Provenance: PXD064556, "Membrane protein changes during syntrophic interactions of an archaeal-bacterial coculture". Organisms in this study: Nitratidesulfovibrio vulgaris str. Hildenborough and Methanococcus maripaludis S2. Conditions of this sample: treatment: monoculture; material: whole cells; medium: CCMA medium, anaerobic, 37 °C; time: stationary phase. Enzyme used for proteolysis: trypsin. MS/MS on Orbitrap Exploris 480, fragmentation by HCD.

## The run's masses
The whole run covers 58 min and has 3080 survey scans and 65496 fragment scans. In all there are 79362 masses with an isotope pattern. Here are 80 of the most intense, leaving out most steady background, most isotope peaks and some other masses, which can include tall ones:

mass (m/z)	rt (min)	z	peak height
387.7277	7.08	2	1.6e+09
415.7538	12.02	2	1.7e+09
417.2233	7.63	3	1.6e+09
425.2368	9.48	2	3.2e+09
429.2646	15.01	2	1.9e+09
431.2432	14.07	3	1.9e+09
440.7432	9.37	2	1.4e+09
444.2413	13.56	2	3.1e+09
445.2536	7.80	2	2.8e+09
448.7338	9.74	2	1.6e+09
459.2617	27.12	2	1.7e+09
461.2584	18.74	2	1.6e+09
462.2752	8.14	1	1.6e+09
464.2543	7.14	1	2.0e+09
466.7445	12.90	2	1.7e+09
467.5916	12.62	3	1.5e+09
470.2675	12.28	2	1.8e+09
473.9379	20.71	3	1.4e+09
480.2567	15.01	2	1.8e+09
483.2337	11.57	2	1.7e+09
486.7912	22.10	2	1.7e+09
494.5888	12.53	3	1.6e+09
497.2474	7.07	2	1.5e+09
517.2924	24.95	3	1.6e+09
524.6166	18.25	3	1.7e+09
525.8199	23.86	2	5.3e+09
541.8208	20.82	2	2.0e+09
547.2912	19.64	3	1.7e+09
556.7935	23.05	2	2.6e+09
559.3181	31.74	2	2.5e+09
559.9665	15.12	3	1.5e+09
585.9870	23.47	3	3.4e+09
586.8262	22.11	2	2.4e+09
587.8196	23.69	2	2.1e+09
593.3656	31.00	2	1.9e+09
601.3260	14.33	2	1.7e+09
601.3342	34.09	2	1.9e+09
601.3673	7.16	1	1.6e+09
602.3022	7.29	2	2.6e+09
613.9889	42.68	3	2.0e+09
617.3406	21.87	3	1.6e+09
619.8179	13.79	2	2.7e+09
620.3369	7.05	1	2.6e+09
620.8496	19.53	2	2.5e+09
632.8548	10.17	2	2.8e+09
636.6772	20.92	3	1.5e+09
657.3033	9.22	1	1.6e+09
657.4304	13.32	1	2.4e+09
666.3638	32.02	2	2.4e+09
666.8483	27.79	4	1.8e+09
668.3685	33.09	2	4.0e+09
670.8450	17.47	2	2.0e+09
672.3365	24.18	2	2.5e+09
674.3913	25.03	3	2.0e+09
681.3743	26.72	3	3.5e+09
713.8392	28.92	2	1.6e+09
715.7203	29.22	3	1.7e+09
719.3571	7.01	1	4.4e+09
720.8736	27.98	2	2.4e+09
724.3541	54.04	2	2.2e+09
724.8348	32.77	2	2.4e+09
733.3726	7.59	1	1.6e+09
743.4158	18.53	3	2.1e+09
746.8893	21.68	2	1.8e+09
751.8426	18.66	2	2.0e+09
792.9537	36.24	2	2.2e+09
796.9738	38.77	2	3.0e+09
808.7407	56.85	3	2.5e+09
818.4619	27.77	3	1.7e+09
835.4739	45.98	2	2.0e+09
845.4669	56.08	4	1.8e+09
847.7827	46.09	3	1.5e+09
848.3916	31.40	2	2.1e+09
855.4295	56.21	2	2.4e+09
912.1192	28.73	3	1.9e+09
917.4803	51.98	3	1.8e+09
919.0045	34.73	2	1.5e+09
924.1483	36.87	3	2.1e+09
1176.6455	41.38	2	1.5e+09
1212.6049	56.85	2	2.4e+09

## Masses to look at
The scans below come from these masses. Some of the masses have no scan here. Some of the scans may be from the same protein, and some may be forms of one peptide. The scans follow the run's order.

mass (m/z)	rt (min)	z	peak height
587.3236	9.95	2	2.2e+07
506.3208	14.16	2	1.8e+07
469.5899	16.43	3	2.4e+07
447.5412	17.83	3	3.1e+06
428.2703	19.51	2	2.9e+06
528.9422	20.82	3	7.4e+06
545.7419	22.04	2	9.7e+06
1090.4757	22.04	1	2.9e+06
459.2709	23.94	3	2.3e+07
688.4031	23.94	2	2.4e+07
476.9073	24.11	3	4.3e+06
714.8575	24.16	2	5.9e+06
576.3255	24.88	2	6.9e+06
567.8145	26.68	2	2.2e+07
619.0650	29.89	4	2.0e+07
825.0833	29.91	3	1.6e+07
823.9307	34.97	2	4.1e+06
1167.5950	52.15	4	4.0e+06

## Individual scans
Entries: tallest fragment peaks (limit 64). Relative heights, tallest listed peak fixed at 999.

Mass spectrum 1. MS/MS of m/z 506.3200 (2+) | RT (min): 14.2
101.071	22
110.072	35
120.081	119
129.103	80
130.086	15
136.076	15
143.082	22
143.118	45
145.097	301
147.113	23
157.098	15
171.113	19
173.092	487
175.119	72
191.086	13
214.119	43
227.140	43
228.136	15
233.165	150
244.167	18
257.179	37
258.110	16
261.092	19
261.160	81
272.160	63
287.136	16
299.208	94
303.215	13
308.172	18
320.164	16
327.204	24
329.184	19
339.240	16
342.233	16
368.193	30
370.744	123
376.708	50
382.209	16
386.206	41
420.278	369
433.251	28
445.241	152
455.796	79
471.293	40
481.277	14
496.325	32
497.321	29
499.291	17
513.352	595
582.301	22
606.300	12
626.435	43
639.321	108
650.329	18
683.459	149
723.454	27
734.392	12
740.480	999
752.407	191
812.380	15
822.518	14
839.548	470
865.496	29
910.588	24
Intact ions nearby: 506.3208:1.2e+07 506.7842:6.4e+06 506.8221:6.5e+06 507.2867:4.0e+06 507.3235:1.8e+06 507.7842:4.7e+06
Putative IDs: {"TAVGGIPIKR": "firm"}
Assigned peaks: y7 740.480; y4 513.352; b2 173.092; y8 839.548; y8²⁺ 420.278; a2 145.097; y6 683.459; y7²⁺ 370.744; int(VG-CO) 129.103; y9²⁺ 455.796; y1 175.119; b3 272.160; int(AV-CO) 143.118; y5 626.435; int(VGG) 214.119; b5 386.206; a6 471.293; y4-NH3 496.325; b5-H2O 368.193; y7-NH3 723.454; int(VGGI) 327.204; y9 910.588; int(AV) 171.113; b4 329.184; a3 244.167; b6 499.291; y6²⁺ 342.233; int(PIK) 339.240; int(VG) 157.098; int(AVG) 228.136; y8-NH3 822.518; b6-H2O 481.277; y2 303.215

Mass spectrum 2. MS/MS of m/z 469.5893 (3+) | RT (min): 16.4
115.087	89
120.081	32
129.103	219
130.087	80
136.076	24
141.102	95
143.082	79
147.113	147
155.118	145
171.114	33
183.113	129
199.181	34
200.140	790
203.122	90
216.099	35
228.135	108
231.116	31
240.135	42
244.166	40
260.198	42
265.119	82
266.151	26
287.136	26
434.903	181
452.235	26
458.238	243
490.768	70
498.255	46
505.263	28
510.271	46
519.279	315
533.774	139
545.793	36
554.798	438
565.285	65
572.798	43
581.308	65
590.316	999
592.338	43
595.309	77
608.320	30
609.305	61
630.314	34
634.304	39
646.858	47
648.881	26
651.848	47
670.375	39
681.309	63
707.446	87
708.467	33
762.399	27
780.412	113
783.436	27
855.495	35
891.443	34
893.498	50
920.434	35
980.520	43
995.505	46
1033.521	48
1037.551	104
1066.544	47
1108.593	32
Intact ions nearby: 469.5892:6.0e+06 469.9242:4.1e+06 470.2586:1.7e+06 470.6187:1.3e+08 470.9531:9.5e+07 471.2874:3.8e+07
Putative IDs: {"LGQIADEIYEKK": "tentative"}
Assigned peaks: y9²⁺ 554.798; y1-H2O 129.103; y1 147.113; y1-NH3 130.087; y8 995.505; y8²⁺ 498.255; y9-H2O²⁺ 545.793; b2 171.114; y9 1108.593; immonium Y 136.076

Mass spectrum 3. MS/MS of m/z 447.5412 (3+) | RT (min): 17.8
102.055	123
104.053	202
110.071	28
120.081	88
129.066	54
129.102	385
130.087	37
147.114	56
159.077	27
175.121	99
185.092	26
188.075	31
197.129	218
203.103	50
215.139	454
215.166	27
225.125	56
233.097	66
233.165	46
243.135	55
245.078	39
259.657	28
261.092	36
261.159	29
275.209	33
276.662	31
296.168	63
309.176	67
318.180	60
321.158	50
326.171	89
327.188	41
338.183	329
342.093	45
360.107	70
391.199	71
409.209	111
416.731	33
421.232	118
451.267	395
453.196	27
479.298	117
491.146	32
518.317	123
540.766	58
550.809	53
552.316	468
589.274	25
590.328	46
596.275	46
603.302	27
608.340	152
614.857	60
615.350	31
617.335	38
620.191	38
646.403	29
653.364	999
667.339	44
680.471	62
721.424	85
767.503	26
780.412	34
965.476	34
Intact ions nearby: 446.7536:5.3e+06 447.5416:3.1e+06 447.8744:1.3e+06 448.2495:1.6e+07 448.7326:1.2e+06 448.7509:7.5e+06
Putative IDs: {"MEDDEIEGFKK": "firm"}
Assigned peaks: y1-H2O 129.102; immonium M 104.053; y5 608.340; immonium E 102.055; y4 479.298; immonium F 120.081; y6 721.424; a2 233.097; y9²⁺ 540.766; y1 147.114; y10-H2O²⁺ 596.275; y5-H2O 590.328; b5 620.191; y1-NH3 130.087; b2 261.092; y2 275.209; y7-H2O²⁺ 416.731; b4 491.146

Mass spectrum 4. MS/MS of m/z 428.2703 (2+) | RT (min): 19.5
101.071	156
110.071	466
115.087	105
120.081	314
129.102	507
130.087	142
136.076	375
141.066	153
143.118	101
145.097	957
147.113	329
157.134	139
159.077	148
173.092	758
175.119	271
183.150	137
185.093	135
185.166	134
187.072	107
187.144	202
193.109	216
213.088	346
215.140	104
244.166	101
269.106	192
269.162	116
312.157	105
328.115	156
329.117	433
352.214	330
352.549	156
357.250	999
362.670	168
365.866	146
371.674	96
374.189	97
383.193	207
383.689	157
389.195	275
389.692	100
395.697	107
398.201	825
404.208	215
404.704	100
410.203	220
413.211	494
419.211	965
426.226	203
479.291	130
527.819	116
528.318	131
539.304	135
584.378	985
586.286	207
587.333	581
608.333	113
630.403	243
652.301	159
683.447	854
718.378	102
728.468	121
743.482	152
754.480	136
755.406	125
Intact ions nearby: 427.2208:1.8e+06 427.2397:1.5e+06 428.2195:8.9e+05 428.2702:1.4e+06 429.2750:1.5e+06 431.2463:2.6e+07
Relative to scan 1, the neutral mass is about 156.10 Da lighter. The peaks in common include scan 1's b2. Moved by the same mass: that scan's y2 to 147.113 (y1 here), y4 to 357.250 (y3 here), y7 to 584.378 (y6 here), y8 to 683.447 (y7 here), y9 to 754.480 (y8 here).
Putative IDs: {"TAVGGIPIK": "firm"}
Assigned peaks: y3 357.250; y6 584.378; a2 145.097; y7 683.447; b2 173.092; y1-H2O 129.102; y1 147.113; y1-NH3 130.087; y8 754.480; a3 244.166

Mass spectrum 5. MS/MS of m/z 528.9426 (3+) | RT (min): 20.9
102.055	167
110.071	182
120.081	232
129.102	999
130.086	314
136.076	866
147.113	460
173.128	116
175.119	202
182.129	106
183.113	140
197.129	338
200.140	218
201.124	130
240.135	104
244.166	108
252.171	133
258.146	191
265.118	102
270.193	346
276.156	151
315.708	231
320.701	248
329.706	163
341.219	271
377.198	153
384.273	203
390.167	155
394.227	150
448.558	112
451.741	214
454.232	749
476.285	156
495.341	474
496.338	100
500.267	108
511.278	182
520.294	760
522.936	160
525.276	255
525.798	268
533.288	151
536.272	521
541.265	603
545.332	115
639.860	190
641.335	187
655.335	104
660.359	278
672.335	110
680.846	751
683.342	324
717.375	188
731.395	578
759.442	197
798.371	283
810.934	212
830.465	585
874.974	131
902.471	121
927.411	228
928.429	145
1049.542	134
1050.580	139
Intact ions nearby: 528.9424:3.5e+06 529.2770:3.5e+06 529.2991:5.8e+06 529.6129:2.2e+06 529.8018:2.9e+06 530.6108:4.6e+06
Putative IDs: {"RLPKYEDFPYEK": "firm"}
Assigned peaks: y1-H2O 129.102; immonium Y 136.076; y4 536.272; b4 495.341; y1 147.113; b2 270.193; y5 683.342; y1-NH3 130.086; y6 798.371; b8²⁺ 525.276; b5-H2O²⁺ 320.701; immonium F 120.081; y7 927.411; b7²⁺ 451.741; b3-H2O²⁺ 175.119; y2-H2O 258.146; immonium E 102.055; b5²⁺ 329.706; parent-H2O³⁺ 522.936; int(PYE) 390.167; y2 276.156; b6²⁺ 394.227; b8 1049.542; b7 902.471; b10²⁺ 655.335
Probable second peptide in the scan: QVVADLEGVK [z=2] - y5 545.332; y6 660.359; y7 731.395; y8 830.465

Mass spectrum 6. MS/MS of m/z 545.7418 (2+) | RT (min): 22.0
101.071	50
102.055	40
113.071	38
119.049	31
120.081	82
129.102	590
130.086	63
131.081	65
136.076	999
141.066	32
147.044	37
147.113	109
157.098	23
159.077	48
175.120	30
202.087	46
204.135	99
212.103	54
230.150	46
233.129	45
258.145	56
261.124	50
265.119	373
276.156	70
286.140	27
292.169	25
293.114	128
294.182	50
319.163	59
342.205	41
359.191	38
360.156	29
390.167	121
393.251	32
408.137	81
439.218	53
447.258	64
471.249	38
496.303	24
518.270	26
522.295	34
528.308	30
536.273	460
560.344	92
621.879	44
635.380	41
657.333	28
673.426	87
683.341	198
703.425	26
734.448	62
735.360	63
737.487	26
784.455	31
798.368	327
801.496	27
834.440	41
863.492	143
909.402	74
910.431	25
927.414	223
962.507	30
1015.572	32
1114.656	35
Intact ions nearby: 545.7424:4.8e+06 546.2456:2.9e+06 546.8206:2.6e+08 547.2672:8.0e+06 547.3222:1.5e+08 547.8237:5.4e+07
Compared with scan 5, the neutral mass is about 494.34 Da lighter. Shared peaks include that scan's y1, y2, y4, y5, y6 and y7. Moved by the same mass: that scan's b7 to 408.137 (b3 here).
Putative IDs: {"YEDFPYEK": "firm"}
Assigned peaks: immonium Y 136.076; y1-H2O 129.102; y4 536.273; a2 265.119; y6 798.368; y7 927.414; y5 683.341; b2 293.114; int(PYE) 390.167; y1 147.113; immonium F 120.081; b3 408.137; y7-H2O 909.402; y2 276.156; y1-NH3 130.086; y2-H2O 258.145; y3 439.218; int(PY) 261.124; int(PY-CO) 233.129; immonium E 102.055; int(DFP) 360.156

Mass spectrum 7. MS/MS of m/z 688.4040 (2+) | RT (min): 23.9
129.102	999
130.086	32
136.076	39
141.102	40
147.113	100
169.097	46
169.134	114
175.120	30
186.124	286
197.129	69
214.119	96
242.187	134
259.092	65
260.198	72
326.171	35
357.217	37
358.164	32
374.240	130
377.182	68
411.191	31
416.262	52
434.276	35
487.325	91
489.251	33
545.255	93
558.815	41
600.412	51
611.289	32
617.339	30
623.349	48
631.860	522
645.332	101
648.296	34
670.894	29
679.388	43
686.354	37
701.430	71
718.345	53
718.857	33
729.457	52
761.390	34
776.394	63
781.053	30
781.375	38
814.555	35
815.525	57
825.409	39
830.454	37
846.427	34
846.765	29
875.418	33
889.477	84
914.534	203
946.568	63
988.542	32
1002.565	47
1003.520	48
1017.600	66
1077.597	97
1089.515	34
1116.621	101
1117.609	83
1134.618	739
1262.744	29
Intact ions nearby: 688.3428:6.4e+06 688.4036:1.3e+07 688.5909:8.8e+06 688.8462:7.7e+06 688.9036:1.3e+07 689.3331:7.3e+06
Putative IDs: {"IKGYGQEIINLK": "firm"}
Assigned peaks: y1-H2O 129.102; y10 1134.618; y11²⁺ 631.860; int(KG) 186.124; y8 914.534; b2 242.187; y3 374.240; y1 147.113; y9 1077.597; y4 487.325; b8 889.477; y2 260.198; b7 776.394; y6 729.457; y5 600.412; y11-NH3²⁺ 623.349; b9 1002.565; immonium Y 136.076; y3-NH3 357.217; y1-NH3 130.086

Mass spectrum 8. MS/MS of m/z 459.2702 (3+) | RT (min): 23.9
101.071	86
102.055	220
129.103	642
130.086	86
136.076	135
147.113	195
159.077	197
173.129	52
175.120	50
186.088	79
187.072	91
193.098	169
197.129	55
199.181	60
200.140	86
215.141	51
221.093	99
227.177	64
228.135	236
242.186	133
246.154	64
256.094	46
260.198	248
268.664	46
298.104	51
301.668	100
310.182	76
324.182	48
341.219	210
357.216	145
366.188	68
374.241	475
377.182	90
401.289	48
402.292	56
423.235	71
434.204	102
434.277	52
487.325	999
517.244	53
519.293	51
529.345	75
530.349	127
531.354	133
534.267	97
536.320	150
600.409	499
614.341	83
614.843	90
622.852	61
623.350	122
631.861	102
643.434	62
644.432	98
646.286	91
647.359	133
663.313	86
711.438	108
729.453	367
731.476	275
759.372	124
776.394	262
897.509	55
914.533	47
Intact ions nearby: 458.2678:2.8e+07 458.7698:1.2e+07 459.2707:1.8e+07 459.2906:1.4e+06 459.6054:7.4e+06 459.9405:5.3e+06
The same neutral mass as scan 7, in a different charge state and at about the same time. The peaks in common include that scan's y1, y2, y3, y4, y5, y6, y8 and y11²⁺.
Putative IDs: {"IKGYGQEIINLK": "firm"}
Assigned peaks: y4 487.325; y1-H2O 129.103; y5 600.409; y3 374.241; y6 729.453; b7 776.394; y2 260.198; int(IN) 228.135; immonium E 102.055; int(IIN) 341.219; y1 147.113; int(GY-CO) 193.098; y3-NH3 357.216; immonium Y 136.076; b2 242.186; b6 647.359; b7-NH3 759.372; y11-NH3²⁺ 623.350; y6-H2O 711.438; y11²⁺ 631.861; int(GY) 221.093; y1-NH3 130.086; int(IN-CO) 200.140; immonium Q 101.071; int(GQ) 186.088; int(II) 227.177; y11-H2O²⁺ 622.852; int(II-CO) 199.181; y8-NH3 897.509; b5 519.293; b6²⁺ 324.182; y8 914.533

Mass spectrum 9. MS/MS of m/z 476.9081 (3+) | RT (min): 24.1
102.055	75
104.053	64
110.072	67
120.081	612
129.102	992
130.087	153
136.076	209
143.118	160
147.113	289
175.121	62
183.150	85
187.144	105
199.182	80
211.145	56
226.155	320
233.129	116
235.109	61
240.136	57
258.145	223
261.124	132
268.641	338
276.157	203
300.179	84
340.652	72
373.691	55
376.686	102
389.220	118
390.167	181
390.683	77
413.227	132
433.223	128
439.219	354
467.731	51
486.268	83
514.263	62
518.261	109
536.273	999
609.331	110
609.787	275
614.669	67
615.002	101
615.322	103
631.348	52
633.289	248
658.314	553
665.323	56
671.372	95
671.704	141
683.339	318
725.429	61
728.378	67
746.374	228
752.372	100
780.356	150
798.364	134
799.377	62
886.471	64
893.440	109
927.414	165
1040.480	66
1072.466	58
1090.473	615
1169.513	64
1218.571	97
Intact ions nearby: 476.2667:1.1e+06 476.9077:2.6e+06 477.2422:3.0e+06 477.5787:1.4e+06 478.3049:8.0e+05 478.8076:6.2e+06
Relative to scan 5, the neutral mass is about 156.10 Da lighter. Recurring here: that scan's y1, y2, y4, y5, y6 and y7. Shifted by that mass, divided by the ion's charge: scan 5's b7 to 746.374 (b6 here), b7²⁺ to 373.691 (b6²⁺ here), b8 to 893.440 (b7 here).
Putative IDs: {"LPKYEDFPYEK": "firm"}
Assigned peaks: y4 536.273; y1-H2O 129.102; y8 1090.473; immonium F 120.081; y10²⁺ 658.314; y3 439.219; y4²⁺ 268.641; int(PK) 226.155; y5 683.339; y1 147.113; y9²⁺ 609.787; b10-NH3²⁺ 633.289; b6 746.374; y2-H2O 258.145; immonium Y 136.076; y2 276.157; int(PYE) 390.167; y7 927.414; y1-NH3 130.087; y6-H2O 780.356; y6 798.364; int(PY) 261.124; int(PKY) 389.220; int(PY-CO) 233.129; y4-H2O 518.261; b7 893.440; y9 1218.571; a2 183.150; y6-H2O²⁺ 390.683; immonium E 102.055; y8-H2O 1072.466; y5-H2O 665.323; b2 211.145; b6²⁺ 373.691; b5 631.348

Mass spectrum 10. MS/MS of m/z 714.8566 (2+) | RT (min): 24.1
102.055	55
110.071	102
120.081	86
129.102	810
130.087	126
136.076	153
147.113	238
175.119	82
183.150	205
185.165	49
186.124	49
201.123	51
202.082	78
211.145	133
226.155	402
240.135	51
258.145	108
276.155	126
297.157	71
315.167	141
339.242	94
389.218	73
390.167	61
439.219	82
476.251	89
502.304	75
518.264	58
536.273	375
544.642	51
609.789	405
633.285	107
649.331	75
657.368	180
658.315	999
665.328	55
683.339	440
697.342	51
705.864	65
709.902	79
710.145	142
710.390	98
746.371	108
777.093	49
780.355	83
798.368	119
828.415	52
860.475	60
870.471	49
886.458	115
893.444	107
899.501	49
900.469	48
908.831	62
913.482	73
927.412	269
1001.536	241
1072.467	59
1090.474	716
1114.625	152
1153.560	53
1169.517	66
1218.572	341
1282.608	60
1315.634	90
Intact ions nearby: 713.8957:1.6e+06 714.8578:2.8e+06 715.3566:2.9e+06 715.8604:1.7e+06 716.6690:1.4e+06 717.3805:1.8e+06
Same neutral mass as scan 9, at another charge and at about the same time. Shared peaks include that scan's y4, y5, y6, y7, y8, y9, y9²⁺ and y10²⁺.
Putative IDs: {"LPKYEDFPYEK": "firm"}
Assigned peaks: y10²⁺ 658.315; y1-H2O 129.102; y8 1090.474; y5 683.339; y9²⁺ 609.789; int(PK) 226.155; y4 536.273; y9 1218.572; y7 927.412; y1 147.113; a2 183.150; immonium Y 136.076; b2 211.145; y1-NH3 130.087; y2 276.155; y6 798.368; y2-H2O 258.145; b6 746.371; b10-NH3²⁺ 633.285; b7 893.444; b3 339.242; y10 1315.634; immonium F 120.081; y6-H2O 780.355; y3 439.219; b4 502.304; int(PYE) 390.167; b10 1282.608; y8-H2O 1072.467; y4-H2O 518.264; immonium E 102.055; y5-H2O 665.328; b9 1153.560
Probable second peptide in the scan: NSIIGANALVSQNK [z=2] - b2 202.082; b3 315.167; y3 389.218; y10 1001.536; y11 1114.625

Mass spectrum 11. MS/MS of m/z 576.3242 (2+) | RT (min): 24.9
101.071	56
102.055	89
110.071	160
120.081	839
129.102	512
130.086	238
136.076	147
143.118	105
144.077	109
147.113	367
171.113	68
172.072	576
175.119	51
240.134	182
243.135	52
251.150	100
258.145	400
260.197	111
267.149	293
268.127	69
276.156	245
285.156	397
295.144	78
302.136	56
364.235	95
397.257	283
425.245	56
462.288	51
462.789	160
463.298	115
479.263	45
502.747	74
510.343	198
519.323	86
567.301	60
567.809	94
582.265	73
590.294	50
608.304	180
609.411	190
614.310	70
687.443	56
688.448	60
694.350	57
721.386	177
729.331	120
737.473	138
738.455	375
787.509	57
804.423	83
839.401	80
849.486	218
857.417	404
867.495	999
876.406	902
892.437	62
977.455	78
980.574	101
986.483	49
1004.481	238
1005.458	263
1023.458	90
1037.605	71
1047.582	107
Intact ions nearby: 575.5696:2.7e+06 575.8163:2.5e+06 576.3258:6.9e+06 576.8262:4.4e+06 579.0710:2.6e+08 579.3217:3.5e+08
Putative IDs: {"NGIEEVIHIK": "firm"}
Assigned peaks: y7 867.495; b2 172.072; y1-H2O 129.102; b3 285.156; y6 738.455; y1 147.113; b3-H2O 267.149; y3 397.257; y1-NH3 130.086; y7-H2O 849.486; y4 510.343; y5 609.411; immonium H 110.071; y2 260.197; a2 144.077; int(GI-CO) 143.118; y8 980.574; int(IH) 251.150; int(IHI) 364.235; parent-NH3²⁺ 567.809; immonium E 102.055; y9 1037.605; b3-NH3 268.127; int(GI) 171.113; y7-H2O²⁺ 425.245; int(IE) 243.135; int(EVIH) 479.263
Probable second peptide in the scan: FFYRFDEK [z=2] - y2 276.156; b2 295.144; b4 614.310; y5 694.350; y6 857.417; b6 876.406; y7 1004.481

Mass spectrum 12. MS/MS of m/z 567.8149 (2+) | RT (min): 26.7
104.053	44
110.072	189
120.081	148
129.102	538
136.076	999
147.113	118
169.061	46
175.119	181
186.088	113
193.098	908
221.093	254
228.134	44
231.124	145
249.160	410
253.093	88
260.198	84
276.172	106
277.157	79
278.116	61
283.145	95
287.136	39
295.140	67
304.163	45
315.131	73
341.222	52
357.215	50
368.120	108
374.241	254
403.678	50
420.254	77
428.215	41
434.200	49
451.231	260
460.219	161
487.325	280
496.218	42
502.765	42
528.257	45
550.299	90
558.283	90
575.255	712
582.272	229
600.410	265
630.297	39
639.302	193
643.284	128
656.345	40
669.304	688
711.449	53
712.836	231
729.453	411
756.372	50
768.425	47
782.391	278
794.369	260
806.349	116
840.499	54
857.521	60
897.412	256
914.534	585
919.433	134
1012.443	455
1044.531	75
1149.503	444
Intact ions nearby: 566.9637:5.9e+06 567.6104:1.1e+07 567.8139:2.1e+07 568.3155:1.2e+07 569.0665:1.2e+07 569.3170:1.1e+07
Relative to scan 8, this peptide measures about 241.17 Da lighter. Recurring here: scan 8's y1, y2, y3, y4, y5, y6 and y8. Moved by the same mass: that scan's b5 to 278.116 (b3 here).
Putative IDs: {"GYGQEIINLK": "firm"}
Assigned peaks: immonium Y 136.076; a2 193.098; y8 914.534; y1-H2O 129.102; y6 729.453; y4 487.325; y5 600.410; b2 221.093; y3 374.241; y1 147.113; y2 260.198; y7-H2O²⁺ 420.254; int(GQE) 315.131; b3 278.116; y6-H2O 711.449; int(IIN) 341.222; y3-NH3 357.215; int(GQEI) 428.215
Probable second peptide in the scan: IYFKHDDISMFER [z=3] - y1 175.119; b2 277.157; y2 304.163; y3 451.231; y4 582.272; y5 669.304; y6 782.391; y7 897.412; b7 919.433; y8 1012.443; y9 1149.503

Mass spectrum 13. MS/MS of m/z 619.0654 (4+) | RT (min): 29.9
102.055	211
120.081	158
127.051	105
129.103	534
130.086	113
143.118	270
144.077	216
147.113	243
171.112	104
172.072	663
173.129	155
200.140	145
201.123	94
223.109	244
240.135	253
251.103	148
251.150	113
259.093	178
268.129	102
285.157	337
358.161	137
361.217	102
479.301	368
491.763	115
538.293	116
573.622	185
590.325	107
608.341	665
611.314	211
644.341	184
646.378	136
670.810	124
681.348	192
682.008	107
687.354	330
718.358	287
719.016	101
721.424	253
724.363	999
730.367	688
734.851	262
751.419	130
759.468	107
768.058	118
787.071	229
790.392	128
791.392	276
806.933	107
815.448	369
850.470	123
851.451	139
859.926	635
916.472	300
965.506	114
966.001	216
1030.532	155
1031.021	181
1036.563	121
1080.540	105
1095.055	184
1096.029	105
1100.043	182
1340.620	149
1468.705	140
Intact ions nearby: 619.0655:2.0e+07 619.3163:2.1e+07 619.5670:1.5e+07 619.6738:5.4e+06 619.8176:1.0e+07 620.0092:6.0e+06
Compared with scan 3, the neutral mass is about 1132.63 Da heavier. Shared peaks include scan 3's y1, y4, y5 and y6.
Putative IDs: {"NGIEEVIHIKMEDDEIEGFKK": "firm"}
Assigned peaks: y18³⁺ 730.367; y5 608.341; b2 172.072; y14²⁺ 859.926; y1-H2O 129.103; y4 479.301; b3 285.157; y17³⁺ 687.354; y15²⁺ 916.472; y13²⁺ 791.392; int(GI-CO) 143.118; y12²⁺ 734.851; y6 721.424; y1 147.113; y20³⁺ 787.071; y16²⁺ 966.001; a2 144.077; y15³⁺ 611.314; immonium E 102.055; y14³⁺ 573.622; y18²⁺ 1095.055; y16³⁺ 644.341; int(EE) 259.093; immonium F 120.081; y17²⁺ 1030.532; y11 1340.620; y12 1468.705; int(EEV) 358.161; y11²⁺ 670.810; y7 850.470; y19³⁺ 768.058; y8 965.506; y1-NH3 130.086; int(IH) 251.150; y5-H2O 590.325; y9 1080.540; int(GI) 171.112; b3-NH3 268.129; y6²⁺ 361.217

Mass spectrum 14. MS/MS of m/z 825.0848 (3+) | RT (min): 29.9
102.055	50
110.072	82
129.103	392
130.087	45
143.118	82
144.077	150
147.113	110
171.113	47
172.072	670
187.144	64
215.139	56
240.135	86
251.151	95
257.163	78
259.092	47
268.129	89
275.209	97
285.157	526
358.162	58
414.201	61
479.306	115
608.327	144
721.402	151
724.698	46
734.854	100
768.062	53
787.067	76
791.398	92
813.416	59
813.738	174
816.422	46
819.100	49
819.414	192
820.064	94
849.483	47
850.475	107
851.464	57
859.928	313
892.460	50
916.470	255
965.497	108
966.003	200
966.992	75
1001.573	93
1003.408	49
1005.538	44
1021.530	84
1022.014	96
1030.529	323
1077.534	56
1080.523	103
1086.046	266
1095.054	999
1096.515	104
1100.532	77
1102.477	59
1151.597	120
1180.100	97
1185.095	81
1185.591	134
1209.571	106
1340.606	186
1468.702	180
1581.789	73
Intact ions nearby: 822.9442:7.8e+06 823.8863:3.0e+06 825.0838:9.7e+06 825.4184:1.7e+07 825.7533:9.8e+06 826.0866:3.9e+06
The same neutral mass as scan 13, in a different charge state and at about the same time. The peaks in common include that scan's y13²⁺, y14²⁺, y15²⁺, y16²⁺, y17²⁺, y18²⁺, y19³⁺ and y20³⁺.
Putative IDs: {"NGIEEVIHIKMEDDEIEGFKK": "firm"}
Assigned peaks: y18²⁺ 1095.054; b2 172.072; b3 285.157; y1-H2O 129.103; y17²⁺ 1030.529; y14²⁺ 859.928; y18-H2O²⁺ 1086.046; y15²⁺ 916.470; y16²⁺ 966.003; parent-NH3³⁺ 819.414; y11 1340.606; y12 1468.702; a2 144.077; y19²⁺ 1151.597; y1 147.113; y8 965.497; y7 850.475; y10 1209.571; y9 1080.523; y12²⁺ 734.854; y2 275.209; y20²⁺ 1180.100; y17-NH3²⁺ 1022.014; int(IH) 251.151; y13²⁺ 791.398; b3-NH3 268.129; y17-H2O²⁺ 1021.530; int(GI-CO) 143.118; immonium H 110.072; a3 257.163; y20³⁺ 787.067; y13 1581.789; b4 414.201; int(EEV) 358.162; y19³⁺ 768.062; b8 892.460; immonium E 102.055; int(GI) 171.113; int(EE) 259.092; y1-NH3 130.087; b9 1005.538

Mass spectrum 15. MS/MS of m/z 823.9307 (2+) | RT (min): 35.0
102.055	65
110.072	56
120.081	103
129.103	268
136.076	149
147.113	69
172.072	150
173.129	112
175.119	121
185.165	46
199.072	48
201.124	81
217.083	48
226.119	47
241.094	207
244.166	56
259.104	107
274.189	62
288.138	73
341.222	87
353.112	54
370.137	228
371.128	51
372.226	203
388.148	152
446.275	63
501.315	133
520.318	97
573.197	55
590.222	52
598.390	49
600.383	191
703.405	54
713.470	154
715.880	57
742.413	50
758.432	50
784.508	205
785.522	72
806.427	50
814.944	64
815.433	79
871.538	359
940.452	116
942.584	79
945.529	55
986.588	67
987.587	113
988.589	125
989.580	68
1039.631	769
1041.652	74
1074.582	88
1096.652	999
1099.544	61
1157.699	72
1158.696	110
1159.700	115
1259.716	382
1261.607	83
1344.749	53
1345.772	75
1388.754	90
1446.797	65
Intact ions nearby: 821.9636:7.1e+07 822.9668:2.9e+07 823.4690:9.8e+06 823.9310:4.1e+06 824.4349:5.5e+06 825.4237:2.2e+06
Putative IDs: {"NGSEYGPASAIVNIVR": "firm"}
Assigned peaks: y11 1096.652; y10 1039.631; y12 1259.716; y8 871.538; b4-H2O 370.137; b3-H2O 241.094; y7 784.508; y5 600.383; y6 713.470; b4 388.148; b2 172.072; immonium Y 136.076; y4 501.315; y1 175.119; b3 259.104; y10²⁺ 520.318; y13 1388.754; y9 942.584; immonium E 102.055; y2 274.189; b6-H2O 590.222; int(SE-H2O) 199.072; int(SE) 217.083; int(GPA) 226.119

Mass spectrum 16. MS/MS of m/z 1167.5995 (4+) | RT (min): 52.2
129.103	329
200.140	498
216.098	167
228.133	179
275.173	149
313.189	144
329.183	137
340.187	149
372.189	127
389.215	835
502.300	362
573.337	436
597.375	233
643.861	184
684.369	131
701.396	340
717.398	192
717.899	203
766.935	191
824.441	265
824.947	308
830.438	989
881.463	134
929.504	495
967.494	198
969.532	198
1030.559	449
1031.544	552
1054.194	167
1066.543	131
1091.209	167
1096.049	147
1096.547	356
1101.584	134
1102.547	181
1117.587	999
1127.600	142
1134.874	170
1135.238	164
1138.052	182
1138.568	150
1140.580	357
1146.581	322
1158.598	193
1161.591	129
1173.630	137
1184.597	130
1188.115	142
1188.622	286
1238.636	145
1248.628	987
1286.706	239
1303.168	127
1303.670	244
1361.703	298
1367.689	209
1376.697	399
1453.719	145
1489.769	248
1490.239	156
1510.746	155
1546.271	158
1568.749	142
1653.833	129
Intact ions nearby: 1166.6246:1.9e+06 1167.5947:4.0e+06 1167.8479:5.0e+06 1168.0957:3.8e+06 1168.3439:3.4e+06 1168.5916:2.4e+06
Putative IDs: no confident match

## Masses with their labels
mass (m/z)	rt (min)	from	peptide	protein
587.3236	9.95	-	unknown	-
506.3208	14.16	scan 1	TAVGGIPIKR	mdh
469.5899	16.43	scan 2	LGQIADEIYEKK (uncertain)	a variant or close relative of Conserved hypothetical archaeal protein (Q6M158), if the peptide is right
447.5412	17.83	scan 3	MEDDEIEGFKK	mdh
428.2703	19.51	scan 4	TAVGGIPIK	mdh
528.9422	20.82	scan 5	RLPKYEDFPYEK	mdh
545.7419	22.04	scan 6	YEDFPYEK	mdh
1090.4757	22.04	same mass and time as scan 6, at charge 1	YEDFPYEK	mdh
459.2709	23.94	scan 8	IKGYGQEIINLK	mdh
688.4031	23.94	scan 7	IKGYGQEIINLK	mdh
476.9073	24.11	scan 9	LPKYEDFPYEK	mdh
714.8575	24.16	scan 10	LPKYEDFPYEK	mdh
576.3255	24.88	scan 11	NGIEEVIHIK	mdh
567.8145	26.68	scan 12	GYGQEIINLK	mdh
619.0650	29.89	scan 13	NGIEEVIHIKMEDDEIEGFKK	mdh
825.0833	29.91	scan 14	NGIEEVIHIKMEDDEIEGFKK	mdh
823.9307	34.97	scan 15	NGSEYGPASAIVNIVR	mdh
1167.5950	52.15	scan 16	unknown	-

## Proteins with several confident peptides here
- Scans 1, 3, 4, 5, 6, 7, 8, 9, 10, 11, 12, 13, 14 and 15: 11 peptides of Malate dehydrogenase (mdh, Q6LZI3). These scans cover residues 189-209, 214-241 and 279-299 of its 314 residues.